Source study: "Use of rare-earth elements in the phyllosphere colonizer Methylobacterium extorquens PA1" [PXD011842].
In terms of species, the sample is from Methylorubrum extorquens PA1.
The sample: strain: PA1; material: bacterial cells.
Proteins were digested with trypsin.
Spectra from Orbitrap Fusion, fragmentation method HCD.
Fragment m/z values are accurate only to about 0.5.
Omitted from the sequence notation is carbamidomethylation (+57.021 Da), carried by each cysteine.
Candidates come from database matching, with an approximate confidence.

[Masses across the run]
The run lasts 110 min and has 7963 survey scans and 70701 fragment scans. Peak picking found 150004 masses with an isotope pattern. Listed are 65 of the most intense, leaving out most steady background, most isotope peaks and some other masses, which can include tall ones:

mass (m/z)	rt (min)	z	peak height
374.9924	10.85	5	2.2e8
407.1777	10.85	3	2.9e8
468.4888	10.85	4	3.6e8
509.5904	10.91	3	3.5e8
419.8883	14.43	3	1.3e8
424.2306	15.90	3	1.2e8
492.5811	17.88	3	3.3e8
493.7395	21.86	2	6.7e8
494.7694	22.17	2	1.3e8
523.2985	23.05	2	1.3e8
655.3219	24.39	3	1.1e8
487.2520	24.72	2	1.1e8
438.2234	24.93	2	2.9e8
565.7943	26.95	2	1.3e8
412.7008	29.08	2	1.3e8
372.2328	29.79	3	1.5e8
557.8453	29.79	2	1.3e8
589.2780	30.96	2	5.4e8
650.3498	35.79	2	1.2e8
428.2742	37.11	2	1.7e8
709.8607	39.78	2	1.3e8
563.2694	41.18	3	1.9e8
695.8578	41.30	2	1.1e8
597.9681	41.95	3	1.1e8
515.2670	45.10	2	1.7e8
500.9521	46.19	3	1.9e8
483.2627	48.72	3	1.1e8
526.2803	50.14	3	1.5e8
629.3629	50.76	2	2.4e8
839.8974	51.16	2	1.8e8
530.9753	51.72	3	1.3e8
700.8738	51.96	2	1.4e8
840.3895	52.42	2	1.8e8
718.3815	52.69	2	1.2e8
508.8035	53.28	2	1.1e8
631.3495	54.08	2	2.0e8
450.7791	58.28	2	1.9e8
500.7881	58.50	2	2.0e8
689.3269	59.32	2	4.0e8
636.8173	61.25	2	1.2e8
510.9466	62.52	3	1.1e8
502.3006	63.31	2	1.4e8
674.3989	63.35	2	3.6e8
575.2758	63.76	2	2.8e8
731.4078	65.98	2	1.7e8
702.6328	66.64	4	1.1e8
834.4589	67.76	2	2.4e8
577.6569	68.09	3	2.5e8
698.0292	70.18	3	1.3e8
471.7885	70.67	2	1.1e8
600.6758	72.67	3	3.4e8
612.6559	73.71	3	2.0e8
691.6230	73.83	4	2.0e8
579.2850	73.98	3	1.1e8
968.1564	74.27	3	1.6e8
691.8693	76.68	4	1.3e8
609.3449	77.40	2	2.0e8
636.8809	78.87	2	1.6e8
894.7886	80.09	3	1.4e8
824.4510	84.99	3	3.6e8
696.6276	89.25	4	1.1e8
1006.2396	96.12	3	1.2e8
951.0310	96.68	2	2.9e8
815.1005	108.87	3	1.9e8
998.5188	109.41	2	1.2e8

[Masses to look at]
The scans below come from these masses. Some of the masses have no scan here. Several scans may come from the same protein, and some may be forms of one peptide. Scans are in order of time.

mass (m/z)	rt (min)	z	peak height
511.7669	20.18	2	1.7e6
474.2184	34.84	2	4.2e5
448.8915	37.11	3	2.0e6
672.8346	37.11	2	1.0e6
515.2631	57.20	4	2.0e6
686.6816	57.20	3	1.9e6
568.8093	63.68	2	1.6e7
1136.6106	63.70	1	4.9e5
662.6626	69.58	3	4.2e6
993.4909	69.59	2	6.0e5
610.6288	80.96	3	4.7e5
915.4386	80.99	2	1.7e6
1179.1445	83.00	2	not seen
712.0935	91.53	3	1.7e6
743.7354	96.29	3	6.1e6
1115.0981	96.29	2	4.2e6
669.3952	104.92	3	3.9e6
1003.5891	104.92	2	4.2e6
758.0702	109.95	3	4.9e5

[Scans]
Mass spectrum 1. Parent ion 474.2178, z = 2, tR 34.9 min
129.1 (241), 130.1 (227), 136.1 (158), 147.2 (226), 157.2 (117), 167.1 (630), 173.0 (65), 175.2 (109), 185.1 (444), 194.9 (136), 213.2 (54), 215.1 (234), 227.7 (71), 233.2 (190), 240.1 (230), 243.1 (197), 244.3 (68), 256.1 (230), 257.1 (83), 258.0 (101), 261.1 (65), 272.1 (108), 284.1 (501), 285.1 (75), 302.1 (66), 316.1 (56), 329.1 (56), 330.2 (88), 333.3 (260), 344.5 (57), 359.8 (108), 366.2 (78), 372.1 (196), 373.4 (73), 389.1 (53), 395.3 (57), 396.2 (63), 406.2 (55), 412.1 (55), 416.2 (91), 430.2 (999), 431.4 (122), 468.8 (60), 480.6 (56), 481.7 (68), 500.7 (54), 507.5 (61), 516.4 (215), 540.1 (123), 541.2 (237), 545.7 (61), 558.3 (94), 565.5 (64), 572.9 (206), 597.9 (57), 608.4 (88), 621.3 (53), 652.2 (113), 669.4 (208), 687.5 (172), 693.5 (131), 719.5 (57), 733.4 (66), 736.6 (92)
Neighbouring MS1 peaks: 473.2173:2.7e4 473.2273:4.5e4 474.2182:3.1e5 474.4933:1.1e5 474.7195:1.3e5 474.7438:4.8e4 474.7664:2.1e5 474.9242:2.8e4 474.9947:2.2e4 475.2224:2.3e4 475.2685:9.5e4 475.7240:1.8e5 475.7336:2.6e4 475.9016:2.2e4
Assignment: EMEQPWK
Posterior probability: 95%
Protein: Propionyl-CoA carboxylase beta chain (BK022_03445, A0A1S1P9U8, Methylorubrum extorquens)
Peak annotations: 430.2 -> y3 | 333.3 -> y2 | 129.1 -> y1-H2O | 147.2 -> y1 | 669.4 -> y5-H2O | 243.1 -> b2-H2O | 372.1 -> b3-H2O | 233.2 -> a2 | 687.5 -> y5 | 431.4 -> y3 M+1 | 558.3 -> y4 | 261.1 -> b2 | 316.1 -> y2-NH3

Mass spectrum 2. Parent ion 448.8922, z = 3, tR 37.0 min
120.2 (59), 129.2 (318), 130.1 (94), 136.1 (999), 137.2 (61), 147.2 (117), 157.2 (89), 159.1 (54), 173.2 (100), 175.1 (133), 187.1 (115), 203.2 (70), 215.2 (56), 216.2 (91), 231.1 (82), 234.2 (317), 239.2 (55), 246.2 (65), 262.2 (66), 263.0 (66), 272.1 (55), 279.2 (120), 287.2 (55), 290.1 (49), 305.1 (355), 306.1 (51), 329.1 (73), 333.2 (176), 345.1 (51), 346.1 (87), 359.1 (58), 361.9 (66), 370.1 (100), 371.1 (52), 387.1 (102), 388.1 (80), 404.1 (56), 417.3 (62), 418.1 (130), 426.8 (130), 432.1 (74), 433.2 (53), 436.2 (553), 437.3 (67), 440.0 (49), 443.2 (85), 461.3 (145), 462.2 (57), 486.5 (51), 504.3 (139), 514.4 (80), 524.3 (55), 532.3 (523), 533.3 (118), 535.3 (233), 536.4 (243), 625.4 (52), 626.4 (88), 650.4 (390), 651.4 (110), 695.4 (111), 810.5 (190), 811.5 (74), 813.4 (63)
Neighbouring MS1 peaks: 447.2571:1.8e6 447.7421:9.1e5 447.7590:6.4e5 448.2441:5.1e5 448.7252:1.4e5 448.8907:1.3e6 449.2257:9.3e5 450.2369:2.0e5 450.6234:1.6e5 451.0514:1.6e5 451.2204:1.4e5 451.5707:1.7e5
Assignment: KAFGGAYDVMASK
Posterior probability: 99%
Protein: Propionyl-CoA carboxylase beta chain (BK022_03445, A0A1S1P9U8, Methylorubrum extorquens)
Peak annotations: 136.1 -> imm. Y | 436.2 -> y4 | 532.3 -> b6 | 650.4 -> y6 | 305.1 -> y3 | 234.2 -> y2 | 535.3 -> y5 | 810.5 -> b8 | 461.3 -> b5 | 533.3 -> b6 M+1 | 147.2 -> y1 | 695.4 -> b7 | 651.4 -> y6 M+1 | 216.2 -> y2-H2O | 231.1 -> b5++ | 811.5 -> b8 M+1 | 437.3 -> y4 M+1 | 813.4 -> y7 | 120.2 -> imm. F | 287.2 -> y3-H2O

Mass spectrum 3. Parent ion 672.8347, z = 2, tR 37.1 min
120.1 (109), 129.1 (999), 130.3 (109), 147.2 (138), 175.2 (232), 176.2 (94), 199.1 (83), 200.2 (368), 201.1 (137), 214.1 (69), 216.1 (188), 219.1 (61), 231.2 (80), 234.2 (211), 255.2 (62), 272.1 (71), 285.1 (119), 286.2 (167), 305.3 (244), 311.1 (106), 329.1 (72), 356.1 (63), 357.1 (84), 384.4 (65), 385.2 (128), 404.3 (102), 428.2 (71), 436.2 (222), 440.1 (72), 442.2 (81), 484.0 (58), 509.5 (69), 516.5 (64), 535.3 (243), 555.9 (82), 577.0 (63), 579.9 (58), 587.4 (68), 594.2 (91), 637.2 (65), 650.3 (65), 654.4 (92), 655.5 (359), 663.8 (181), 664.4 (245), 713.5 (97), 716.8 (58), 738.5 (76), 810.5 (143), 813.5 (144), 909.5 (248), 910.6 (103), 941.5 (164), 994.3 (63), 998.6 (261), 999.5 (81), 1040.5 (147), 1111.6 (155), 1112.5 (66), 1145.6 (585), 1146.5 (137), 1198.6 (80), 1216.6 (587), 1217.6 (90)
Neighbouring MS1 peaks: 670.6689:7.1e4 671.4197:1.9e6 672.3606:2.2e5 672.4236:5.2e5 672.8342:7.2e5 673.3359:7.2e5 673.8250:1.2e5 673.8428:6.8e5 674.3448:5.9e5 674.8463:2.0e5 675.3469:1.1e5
Same neutral mass as scan 2, in a different charge state and at about the same time. The peaks in common include that scan's b8, y1, y2, y3, y4, y5, y6 and y7.
Assignment: KAFGGAYDVMASK
Posterior probability: 99%
Protein: Propionyl-CoA carboxylase beta chain (BK022_03445, A0A1S1P9U8, Methylorubrum extorquens)
Peak annotations: 129.1 -> y1-H2O | 1216.6 -> y12 | 1145.6 -> y11 | 200.2 -> b2 | 998.6 -> y10 | 909.5 -> b9 | 305.3 -> y3 | 535.3 -> y5 | 436.2 -> y4 | 234.2 -> y2 | 216.1 -> y2-H2O | 663.8 -> prec-H2O++ | 941.5 -> y9 | 1111.6 -> b11 | 1040.5 -> b10 | 813.5 -> y7 | 810.5 -> b8 | 147.2 -> y1 | 1146.5 -> y11 M+1 | 120.1 -> imm. F | 910.6 -> b9 M+1 | 404.3 -> b4 | 1217.6 -> y12 M+1 | 999.5 -> y10 M+1 | 1198.6 -> b12 | 1112.5 -> b11 M+1 | 650.3 -> y6

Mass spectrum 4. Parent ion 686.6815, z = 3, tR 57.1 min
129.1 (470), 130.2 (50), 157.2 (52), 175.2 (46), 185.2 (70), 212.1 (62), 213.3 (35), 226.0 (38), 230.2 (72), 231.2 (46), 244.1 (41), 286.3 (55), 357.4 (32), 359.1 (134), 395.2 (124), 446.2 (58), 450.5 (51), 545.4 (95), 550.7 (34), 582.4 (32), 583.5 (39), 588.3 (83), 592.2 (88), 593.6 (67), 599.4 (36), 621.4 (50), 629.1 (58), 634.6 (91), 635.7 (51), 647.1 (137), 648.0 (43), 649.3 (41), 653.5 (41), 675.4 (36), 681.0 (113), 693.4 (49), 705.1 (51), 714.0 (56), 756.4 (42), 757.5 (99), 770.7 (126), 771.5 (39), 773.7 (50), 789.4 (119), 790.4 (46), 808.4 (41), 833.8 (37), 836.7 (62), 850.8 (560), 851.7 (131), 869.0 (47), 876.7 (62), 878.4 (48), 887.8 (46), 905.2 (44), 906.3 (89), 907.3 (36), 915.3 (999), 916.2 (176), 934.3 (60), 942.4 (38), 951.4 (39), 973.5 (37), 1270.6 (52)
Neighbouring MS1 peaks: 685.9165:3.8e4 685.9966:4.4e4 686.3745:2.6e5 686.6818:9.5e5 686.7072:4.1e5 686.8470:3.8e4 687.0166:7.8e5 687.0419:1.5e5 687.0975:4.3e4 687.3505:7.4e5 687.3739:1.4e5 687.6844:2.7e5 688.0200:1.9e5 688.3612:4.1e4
Assignment: TKEYEDRFLSPFVAAER
Posterior probability: 99%
Protein: Propionyl-CoA carboxylase beta chain (BK022_03445, A0A1S1P9U8, Methylorubrum extorquens)
Peak annotations: 915.3 -> y15++ | 850.8 -> y14++ | 647.1 -> y11++ | 359.1 -> b3 | 395.2 -> y7++ or b9+++ | 789.4 -> y7 | 681.0 -> prec-H2O+++ | 757.5 -> b12++ | 545.4 -> y5 | 906.3 -> y15-H2O++ or y15-NH3++ | 592.2 -> b9++ | 230.2 -> b2 | 212.1 -> b2-H2O | 446.2 -> y4 | 286.3 -> y2-H2O | 157.2 -> y1-H2O | 790.4 -> y7 M+1 | 175.2 -> y1 | 942.4 -> b16++

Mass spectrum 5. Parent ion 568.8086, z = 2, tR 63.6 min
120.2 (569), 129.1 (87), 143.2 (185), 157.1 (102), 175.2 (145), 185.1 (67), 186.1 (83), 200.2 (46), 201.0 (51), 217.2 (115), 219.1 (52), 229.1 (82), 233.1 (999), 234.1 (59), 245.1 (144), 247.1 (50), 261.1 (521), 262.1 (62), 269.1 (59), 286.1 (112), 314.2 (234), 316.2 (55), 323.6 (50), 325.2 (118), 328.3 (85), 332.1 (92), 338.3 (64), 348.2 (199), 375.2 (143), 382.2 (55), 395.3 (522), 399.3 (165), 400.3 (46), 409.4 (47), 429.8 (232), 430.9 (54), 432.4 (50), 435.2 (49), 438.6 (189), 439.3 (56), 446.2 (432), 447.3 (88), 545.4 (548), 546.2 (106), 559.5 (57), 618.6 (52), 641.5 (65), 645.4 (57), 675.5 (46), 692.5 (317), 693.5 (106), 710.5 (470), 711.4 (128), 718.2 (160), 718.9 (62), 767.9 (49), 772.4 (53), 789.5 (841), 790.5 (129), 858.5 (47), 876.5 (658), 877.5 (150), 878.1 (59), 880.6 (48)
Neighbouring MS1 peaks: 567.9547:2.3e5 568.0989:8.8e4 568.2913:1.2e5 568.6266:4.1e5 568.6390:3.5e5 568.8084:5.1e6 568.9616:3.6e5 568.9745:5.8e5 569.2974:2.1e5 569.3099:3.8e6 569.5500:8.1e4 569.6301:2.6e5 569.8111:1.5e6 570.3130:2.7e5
Compared with scan 4, this peptide measures about 921.42 Da lighter. Shared peaks include that scan's y1, y4, y5 and y7.
Assignment: FLSPFVAAER
Posterior probability: 99%
Protein: Propionyl-CoA carboxylase beta chain (BK022_03445, A0A1S1P9U8, Methylorubrum extorquens)
Peak annotations: 233.1 -> a2 | 789.5 -> y7 | 876.5 -> y8 | 545.4 -> y5 | 395.3 -> y7++ | 261.1 -> b2 | 446.2 -> y4 | 692.5 -> y6 | 429.8 -> y8-H2O++ | 348.2 -> b3 | 877.5 -> y8 M+1 | 175.2 -> y1 | 375.2 -> y3 | 790.5 -> y7 M+1 | 286.1 -> y2-H2O | 546.2 -> y5 M+1 | 693.5 -> y6 M+1 | 157.1 -> y1-H2O | 447.3 -> y4 M+1 | 772.4 -> y7-NH3 | 858.5 -> y8-H2O

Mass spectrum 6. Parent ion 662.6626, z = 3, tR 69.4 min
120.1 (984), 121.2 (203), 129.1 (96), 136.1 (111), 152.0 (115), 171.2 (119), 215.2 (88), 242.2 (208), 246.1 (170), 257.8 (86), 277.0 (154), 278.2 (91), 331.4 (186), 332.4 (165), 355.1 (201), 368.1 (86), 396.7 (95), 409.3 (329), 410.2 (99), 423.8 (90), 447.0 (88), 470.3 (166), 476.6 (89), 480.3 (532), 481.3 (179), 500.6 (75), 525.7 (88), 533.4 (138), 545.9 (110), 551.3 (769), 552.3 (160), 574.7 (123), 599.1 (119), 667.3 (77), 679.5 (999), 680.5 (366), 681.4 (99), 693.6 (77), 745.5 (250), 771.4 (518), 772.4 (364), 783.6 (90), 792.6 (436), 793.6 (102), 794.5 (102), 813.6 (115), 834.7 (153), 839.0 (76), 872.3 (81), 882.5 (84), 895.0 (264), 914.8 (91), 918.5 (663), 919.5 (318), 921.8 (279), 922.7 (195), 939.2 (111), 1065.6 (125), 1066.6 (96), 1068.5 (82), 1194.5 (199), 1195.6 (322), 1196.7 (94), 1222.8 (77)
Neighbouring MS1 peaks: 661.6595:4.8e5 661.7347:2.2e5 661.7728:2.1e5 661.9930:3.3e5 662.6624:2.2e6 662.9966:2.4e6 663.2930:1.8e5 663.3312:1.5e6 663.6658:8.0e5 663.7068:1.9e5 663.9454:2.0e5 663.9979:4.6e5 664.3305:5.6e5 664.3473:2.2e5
Assignment: RVVDEGDFFEIQAAYAR
Posterior probability: 99%
Protein: Propionyl-CoA carboxylase beta chain (BK022_03445, A0A1S1P9U8, Methylorubrum extorquens)
Peak annotations: 679.5 -> y6 | 120.1 -> imm. F | 551.3 -> y5 | 918.5 -> b8 | 480.3 -> y4 | 771.4 -> b7 | 792.6 -> y7 | 680.5 -> y6 M+1 | 409.3 -> y3 | 919.5 -> b8 M+1 | 355.1 -> b3 | 1194.5 -> b10 | 481.3 -> y4 M+1 | 246.1 -> y2 | 470.3 -> b4 | 552.3 -> y5 M+1 | 533.4 -> b9++ | 1065.6 -> b9 | 136.1 -> imm. Y | 793.6 -> y7 M+1 | 410.2 -> y3 M+1 | 1066.6 -> b9 M+1 | 129.1 -> a1 or b2++ | 396.7 -> y7++ | 1068.5 -> y9

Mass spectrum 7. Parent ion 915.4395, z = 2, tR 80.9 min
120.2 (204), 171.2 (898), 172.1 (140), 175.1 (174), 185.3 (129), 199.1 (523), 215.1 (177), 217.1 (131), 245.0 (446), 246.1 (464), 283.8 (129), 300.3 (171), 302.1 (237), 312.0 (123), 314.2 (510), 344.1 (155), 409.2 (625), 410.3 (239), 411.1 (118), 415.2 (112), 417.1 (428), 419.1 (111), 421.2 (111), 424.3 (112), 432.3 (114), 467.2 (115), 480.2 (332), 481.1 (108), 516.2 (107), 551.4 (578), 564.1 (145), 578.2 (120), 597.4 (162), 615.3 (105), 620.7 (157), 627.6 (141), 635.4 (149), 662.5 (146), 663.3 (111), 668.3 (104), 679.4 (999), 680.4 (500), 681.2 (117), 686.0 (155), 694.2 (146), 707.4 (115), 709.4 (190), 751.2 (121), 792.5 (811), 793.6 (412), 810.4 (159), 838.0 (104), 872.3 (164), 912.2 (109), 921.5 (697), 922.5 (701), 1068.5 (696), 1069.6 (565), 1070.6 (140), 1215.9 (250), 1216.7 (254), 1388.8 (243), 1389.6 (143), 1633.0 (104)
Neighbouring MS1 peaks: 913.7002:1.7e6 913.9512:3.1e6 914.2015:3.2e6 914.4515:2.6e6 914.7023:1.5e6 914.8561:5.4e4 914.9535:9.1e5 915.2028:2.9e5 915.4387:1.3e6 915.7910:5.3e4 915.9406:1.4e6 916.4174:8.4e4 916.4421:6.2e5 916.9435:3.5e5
Compared with scan 6, this peptide measures about 156.10 Da lighter. Shared peaks include scan 6's y2, y3, y4, y5, y6, y7 and y9. Shifted by that mass: that scan's b3 to 199.1 (b2 here), b4 to 314.2 (b3 here), b7 to 615.3 (b6 here).
Assignment: VVDEGDFFEIQAAYAR
Posterior probability: 99%
Protein: Propionyl-CoA carboxylase beta chain (BK022_03445, A0A1S1P9U8, Methylorubrum extorquens)
Peak annotations: 679.4 -> y6 | 171.2 -> a2 | 792.5 -> y7 | 921.5 -> y8 | 1068.5 -> y9 | 409.2 -> y3 | 551.4 -> y5 | 1069.6 -> y9 M+1 | 199.1 -> b2 | 314.2 -> b3 | 680.4 -> y6 M+1 | 246.1 -> y2 | 793.6 -> y7 M+1 | 480.2 -> y4 | 1215.9 -> y10 | 410.3 -> y3 M+1 | 120.2 -> imm. F | 175.1 -> y1 | 597.4 -> b6-H2O | 694.2 -> y12++ | 415.2 -> a4 | 481.1 -> y4 M+1 | 615.3 -> b6

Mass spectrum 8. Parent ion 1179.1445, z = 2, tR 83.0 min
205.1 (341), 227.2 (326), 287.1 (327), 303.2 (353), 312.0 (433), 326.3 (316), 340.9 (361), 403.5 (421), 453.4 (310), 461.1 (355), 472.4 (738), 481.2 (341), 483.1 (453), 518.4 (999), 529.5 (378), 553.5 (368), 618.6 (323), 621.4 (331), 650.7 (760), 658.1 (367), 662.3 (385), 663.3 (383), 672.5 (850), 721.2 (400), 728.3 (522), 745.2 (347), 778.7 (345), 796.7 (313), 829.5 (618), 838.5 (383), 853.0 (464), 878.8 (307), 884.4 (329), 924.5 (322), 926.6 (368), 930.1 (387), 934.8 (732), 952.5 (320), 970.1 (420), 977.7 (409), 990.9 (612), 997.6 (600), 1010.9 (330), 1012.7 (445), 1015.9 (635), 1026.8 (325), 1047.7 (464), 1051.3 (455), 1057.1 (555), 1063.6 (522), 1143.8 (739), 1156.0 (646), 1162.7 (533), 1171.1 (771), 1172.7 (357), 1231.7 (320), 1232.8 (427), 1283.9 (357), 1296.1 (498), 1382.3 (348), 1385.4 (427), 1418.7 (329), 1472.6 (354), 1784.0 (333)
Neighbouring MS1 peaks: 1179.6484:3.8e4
Assignment: TVGFVANQPLVLAGVLDSDASRK
Posterior probability: 90%
Protein: Propionyl-CoA carboxylase beta chain (BK022_03445, A0A1S1P9U8, Methylorubrum extorquens)
Peak annotations: 1047.7 -> y10 | 461.1 -> y4 | 303.2 -> y2 | 1231.7 -> y12

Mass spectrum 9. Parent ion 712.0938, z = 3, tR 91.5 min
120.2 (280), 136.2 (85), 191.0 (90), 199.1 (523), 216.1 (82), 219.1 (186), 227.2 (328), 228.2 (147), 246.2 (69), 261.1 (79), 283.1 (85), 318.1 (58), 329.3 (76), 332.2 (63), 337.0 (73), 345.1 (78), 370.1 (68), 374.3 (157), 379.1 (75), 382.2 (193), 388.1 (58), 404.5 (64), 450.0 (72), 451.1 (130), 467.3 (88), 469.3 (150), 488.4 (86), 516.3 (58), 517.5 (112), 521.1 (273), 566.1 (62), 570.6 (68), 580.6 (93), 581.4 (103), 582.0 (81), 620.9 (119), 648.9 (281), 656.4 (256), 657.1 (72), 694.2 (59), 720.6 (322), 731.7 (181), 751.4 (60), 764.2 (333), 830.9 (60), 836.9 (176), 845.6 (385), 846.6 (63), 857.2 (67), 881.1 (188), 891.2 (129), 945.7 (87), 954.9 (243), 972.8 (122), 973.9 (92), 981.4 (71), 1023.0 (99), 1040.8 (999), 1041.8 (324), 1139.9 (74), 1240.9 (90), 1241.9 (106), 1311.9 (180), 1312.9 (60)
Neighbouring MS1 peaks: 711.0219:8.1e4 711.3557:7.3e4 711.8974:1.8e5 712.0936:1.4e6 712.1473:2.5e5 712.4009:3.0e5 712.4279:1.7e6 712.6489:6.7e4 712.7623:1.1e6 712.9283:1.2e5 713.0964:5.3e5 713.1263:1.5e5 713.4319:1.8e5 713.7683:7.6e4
Assignment: LLFAYSQATVPLVTIITRK
Posterior probability: 99%
Protein: Propionyl-CoA carboxylase beta chain (BK022_03445, A0A1S1P9U8, Methylorubrum extorquens)
Peak annotations: 1040.8 -> y9 | 199.1 -> a2 | 845.6 -> y15++ | 764.2 -> y14++ | 227.2 -> b2 | 1041.8 -> y9 M+1 | 720.6 -> y13++ | 120.2 -> imm. F | 521.1 -> y9++ | 656.4 -> y12++ | 954.9 -> y17++ | 881.1 -> y16++ | 1311.9 -> y12 | 374.3 -> b3 | 620.9 -> y11++ | 517.5 -> y4 | 1240.9 -> y11 | 945.7 -> y17-H2O++ | 136.2 -> imm. Y | 1139.9 -> y10 | 570.6 -> y10++ | 857.2 -> b16-H2O++ | 404.5 -> y3 | 1312.9 -> y12 M+1

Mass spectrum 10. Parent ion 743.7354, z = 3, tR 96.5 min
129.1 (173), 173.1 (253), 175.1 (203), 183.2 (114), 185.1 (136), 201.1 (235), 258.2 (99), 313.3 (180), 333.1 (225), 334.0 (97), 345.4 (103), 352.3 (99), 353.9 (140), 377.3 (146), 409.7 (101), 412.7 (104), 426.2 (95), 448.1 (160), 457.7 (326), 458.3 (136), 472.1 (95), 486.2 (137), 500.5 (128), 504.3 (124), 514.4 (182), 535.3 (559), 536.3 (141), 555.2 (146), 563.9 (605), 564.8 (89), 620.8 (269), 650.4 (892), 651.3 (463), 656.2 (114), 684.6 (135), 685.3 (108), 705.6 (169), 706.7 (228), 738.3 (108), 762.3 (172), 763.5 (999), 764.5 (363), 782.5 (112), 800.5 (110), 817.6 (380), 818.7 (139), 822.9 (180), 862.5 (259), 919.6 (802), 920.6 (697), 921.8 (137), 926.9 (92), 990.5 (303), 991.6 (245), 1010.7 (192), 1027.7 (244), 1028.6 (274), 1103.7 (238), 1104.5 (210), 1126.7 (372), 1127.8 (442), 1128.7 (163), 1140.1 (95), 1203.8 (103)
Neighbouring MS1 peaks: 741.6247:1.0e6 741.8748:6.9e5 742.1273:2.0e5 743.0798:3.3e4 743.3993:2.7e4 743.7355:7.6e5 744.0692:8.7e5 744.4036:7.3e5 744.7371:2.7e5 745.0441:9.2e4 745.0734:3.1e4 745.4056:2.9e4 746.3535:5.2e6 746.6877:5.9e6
Against scan 8, the neutral mass is about 128.09 Da lighter. Shifted by that mass: that scan's y2 to 175.1 (y1 here), y4 to 333.1 (y3 here), y10 to 919.6 (y9 here), y12 to 1103.7 (y11 here).
Assignment: TVGFVANQPLVLAGVLDSDASR
Posterior probability: 99%
Protein: Propionyl-CoA carboxylase beta chain (BK022_03445, A0A1S1P9U8, Methylorubrum extorquens)
Peak annotations: 763.5 -> y7 | 650.4 -> y6 | 919.6 -> y9 | 563.9 -> b11++ | 535.3 -> y5 | 651.3 -> y6 M+1 | 817.6 -> b8 | 1126.7 -> b11 | 764.5 -> y7 M+1 | 990.5 -> y10 | 620.8 -> b12++ | 862.5 -> y8 | 173.1 -> a2 | 991.6 -> y10 M+1 | 1027.7 -> b10 | 1103.7 -> y11 | 201.1 -> b2 | 333.1 -> y3 | 1104.5 -> y11 M+1 | 175.1 -> y1 | 1010.7 -> b10-NH3 | 448.1 -> y4 | 377.3 -> a4 | 536.3 -> y5 M+1 | 818.7 -> b8 M+1 | 684.6 -> b14++ | 504.3 -> b5 | 656.2 -> b13++ | 183.2 -> b2-H2O | 800.5 -> b8-NH3 | 258.2 -> b3

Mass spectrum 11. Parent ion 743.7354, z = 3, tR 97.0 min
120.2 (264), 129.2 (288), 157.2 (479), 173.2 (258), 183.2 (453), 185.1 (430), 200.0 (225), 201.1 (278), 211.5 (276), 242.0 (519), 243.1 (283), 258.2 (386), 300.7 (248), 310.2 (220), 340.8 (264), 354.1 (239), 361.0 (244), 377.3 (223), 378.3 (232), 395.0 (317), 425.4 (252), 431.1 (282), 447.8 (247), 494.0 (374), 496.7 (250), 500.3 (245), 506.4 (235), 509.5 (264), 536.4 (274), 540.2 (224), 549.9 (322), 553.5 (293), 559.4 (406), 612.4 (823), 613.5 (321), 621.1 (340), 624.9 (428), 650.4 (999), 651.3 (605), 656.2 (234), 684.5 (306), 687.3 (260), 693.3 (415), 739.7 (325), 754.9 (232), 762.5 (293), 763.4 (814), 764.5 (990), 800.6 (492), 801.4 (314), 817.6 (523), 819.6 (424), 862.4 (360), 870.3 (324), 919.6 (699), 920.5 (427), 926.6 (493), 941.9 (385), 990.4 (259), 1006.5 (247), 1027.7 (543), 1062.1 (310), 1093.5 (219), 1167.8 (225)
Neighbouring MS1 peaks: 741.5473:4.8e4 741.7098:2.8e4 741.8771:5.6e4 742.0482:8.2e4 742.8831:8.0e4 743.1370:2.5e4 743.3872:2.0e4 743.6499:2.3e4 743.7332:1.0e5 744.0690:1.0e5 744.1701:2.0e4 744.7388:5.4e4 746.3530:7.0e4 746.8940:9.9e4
Same precursor as scan 10 and at about the same time. Recurring here: that scan's b10, b13++, b14++, y6, y7, y8, y9 and y10.
Assignment: TVGFVANQPLVLAGVLDSDASR
Posterior probability: 90%
Protein: Propionyl-CoA carboxylase beta chain (BK022_03445, A0A1S1P9U8, Methylorubrum extorquens)
Peak annotations: 650.4 -> y6 | 763.4 -> y7 | 919.6 -> y9 | 1027.7 -> b10 | 817.6 -> b8 | 157.2 -> y1-H2O | 183.2 -> b2-H2O | 920.5 -> y9 M+1 | 258.2 -> b3 | 862.4 -> y8 | 684.5 -> b14++ | 201.1 -> b2 | 120.2 -> imm. F | 990.4 -> y10 | 173.2 -> a2 | 656.2 -> b13++ | 377.3 -> a4

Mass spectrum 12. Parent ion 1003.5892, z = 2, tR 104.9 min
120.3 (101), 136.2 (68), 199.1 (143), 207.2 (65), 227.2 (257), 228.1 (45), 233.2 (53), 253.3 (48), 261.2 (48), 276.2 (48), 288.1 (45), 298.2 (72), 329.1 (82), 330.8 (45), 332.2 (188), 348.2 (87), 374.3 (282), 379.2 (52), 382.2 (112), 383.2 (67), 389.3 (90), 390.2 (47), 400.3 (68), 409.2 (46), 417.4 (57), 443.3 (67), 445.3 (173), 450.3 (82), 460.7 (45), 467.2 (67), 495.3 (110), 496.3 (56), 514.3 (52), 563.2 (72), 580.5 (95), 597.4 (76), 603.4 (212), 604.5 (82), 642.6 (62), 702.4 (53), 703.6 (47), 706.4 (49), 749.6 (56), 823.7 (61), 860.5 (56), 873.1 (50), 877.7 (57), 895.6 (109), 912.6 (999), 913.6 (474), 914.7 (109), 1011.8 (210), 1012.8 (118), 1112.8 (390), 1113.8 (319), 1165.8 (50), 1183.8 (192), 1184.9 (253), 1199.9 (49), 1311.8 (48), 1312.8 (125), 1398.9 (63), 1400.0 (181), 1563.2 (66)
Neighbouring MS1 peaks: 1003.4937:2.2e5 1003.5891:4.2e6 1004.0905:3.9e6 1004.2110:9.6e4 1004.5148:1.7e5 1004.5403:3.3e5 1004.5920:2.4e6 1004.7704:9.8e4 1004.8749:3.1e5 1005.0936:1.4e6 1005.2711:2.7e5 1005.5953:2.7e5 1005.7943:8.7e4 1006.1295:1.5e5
Compared with scan 9, this peptide measures about 128.10 Da lighter. The peaks in common include scan 9's b2 and b3. Moved by the same mass: scan 9's y3 to 276.2 (y2 here), y4 to 389.3 (y3 here), y9 to 912.6 (y8 here), y10 to 1011.8 (y9 here), y11 to 1112.8 (y10 here).
Assignment: LLFAYSQATVPLVTIITR
Posterior probability: 99%
Protein: Propionyl-CoA carboxylase beta chain (BK022_03445, A0A1S1P9U8, Methylorubrum extorquens)
Peak annotations: 912.6 -> y8 | 913.6 -> y8 M+1 | 1112.8 -> y10 | 1113.8 -> y10 M+1 | 374.3 -> b3 | 227.2 -> b2 | 603.4 -> y5 | 1011.8 -> y9 | 1183.8 -> y11 | 445.3 -> b4 | 199.1 -> a2 | 1012.8 -> y9 M+1 | 895.6 -> y8-NH3 | 120.3 -> imm. F | 580.5 -> a5 | 389.3 -> y3 | 604.5 -> y5 M+1 | 136.2 -> imm. Y | 1398.9 -> y13 | 823.7 -> b7 | 417.4 -> a4 | 702.4 -> y6 | 1165.8 -> y11-H2O | 1311.8 -> y12 | 276.2 -> y2

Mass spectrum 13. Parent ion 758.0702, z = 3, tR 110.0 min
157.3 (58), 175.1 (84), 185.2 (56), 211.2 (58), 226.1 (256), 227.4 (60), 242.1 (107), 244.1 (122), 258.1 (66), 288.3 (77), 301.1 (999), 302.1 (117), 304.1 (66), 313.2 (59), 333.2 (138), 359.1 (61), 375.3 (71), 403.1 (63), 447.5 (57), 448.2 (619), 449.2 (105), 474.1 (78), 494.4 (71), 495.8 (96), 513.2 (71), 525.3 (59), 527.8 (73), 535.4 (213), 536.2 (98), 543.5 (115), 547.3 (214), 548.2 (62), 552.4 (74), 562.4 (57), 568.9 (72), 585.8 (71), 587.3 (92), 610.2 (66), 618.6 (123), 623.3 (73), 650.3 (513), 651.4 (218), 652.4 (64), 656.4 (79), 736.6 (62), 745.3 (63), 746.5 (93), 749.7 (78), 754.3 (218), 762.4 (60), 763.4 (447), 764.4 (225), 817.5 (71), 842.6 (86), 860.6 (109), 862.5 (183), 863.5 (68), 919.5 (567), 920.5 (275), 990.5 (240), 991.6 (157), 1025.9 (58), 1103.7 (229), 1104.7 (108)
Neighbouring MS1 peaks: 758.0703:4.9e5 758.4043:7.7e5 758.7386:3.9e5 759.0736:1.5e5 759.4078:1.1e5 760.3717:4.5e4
Relative to scan 10, the neutral mass is about 43.00 Da heavier. The peaks in common include scan 10's y3, y5, y6, y7, y8, y9, y10 and y11. Shifted by that mass: scan 10's b2 to 244.1, b3 to 301.1, b5 to 547.3.
Assignment: [Carbamyl]-TVGFVANQPLVLAGVLDSDASR
Posterior probability: 90%
Protein: Propionyl-CoA carboxylase beta chain (BK022_03445, A0A1S1P9U8, Methylorubrum extorquens)
Peak annotations: 301.1 -> b3 | 448.2 -> y4 or b4 | 919.5 -> y9 | 650.3 -> y6 | 763.4 -> y7 | 920.5 -> y9 M+1 | 226.1 -> b2-H2O | 990.5 -> y10 | 1103.7 -> y11 | 764.4 -> y7 M+1 | 651.4 -> y6 M+1 | 547.3 -> b5 | 535.4 -> y5 | 862.5 -> y8 | 991.6 -> y10 M+1 | 333.2 -> y3 | 618.6 -> b6 | 244.1 -> b2 | 543.5 -> y11-H2O++ | 860.6 -> b8 or b17-H2O++ | 1104.7 -> y11 M+1 | 536.2 -> y5 M+1 | 495.8 -> y10++ | 746.5 -> b15-H2O++ or y7-NH3 | 175.1 -> y1 | 552.4 -> y11++ | 745.3 -> y7-H2O | 548.2 -> b5 M+1

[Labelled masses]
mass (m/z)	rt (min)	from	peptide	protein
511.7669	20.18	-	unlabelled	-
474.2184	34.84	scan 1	EMEQPWK	Propionyl-CoA carboxylase beta chain (A0A1S1P9U8)
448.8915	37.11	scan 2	KAFGGAYDVMASK	Propionyl-CoA carboxylase beta chain (A0A1S1P9U8)
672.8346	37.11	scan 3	KAFGGAYDVMASK	Propionyl-CoA carboxylase beta chain (A0A1S1P9U8)
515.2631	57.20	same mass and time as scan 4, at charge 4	TKEYEDRFLSPFVAAER	Propionyl-CoA carboxylase beta chain (A0A1S1P9U8)
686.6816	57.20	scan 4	TKEYEDRFLSPFVAAER	Propionyl-CoA carboxylase beta chain (A0A1S1P9U8)
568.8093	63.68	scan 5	FLSPFVAAER	Propionyl-CoA carboxylase beta chain (A0A1S1P9U8)
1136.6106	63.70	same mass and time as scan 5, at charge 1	FLSPFVAAER	Propionyl-CoA carboxylase beta chain (A0A1S1P9U8)
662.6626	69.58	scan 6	RVVDEGDFFEIQAAYAR	Propionyl-CoA carboxylase beta chain (A0A1S1P9U8)
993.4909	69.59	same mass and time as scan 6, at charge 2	RVVDEGDFFEIQAAYAR	Propionyl-CoA carboxylase beta chain (A0A1S1P9U8)
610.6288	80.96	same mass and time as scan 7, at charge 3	VVDEGDFFEIQAAYAR	Propionyl-CoA carboxylase beta chain (A0A1S1P9U8)
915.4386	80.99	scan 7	VVDEGDFFEIQAAYAR	Propionyl-CoA carboxylase beta chain (A0A1S1P9U8)
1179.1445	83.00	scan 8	TVGFVANQPLVLAGVLDSDASRK	Propionyl-CoA carboxylase beta chain (A0A1S1P9U8)
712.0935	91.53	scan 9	LLFAYSQATVPLVTIITRK	Propionyl-CoA carboxylase beta chain (A0A1S1P9U8)
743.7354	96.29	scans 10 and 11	TVGFVANQPLVLAGVLDSDASR	Propionyl-CoA carboxylase beta chain (A0A1S1P9U8)
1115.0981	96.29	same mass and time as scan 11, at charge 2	TVGFVANQPLVLAGVLDSDASR	Propionyl-CoA carboxylase beta chain (A0A1S1P9U8)
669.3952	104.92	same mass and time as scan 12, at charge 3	LLFAYSQATVPLVTIITR	Propionyl-CoA carboxylase beta chain (A0A1S1P9U8)
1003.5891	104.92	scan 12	LLFAYSQATVPLVTIITR	Propionyl-CoA carboxylase beta chain (A0A1S1P9U8)
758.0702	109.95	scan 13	[Carbamyl]-TVGFVANQPLVLAGVLDSDASR	Propionyl-CoA carboxylase beta chain (A0A1S1P9U8)

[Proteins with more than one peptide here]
- Scans 1, 2, 3, 4, 5, 6, 7, 8, 9, 10, 11, 12 and 13: 10 peptides of Propionyl-CoA carboxylase beta chain (BK022_03445, A0A1S1P9U8, Methylorubrum extorquens). These scans cover residues 289-305, 318-340, 382-412, 454-470 and 497-503 of its 510 residues.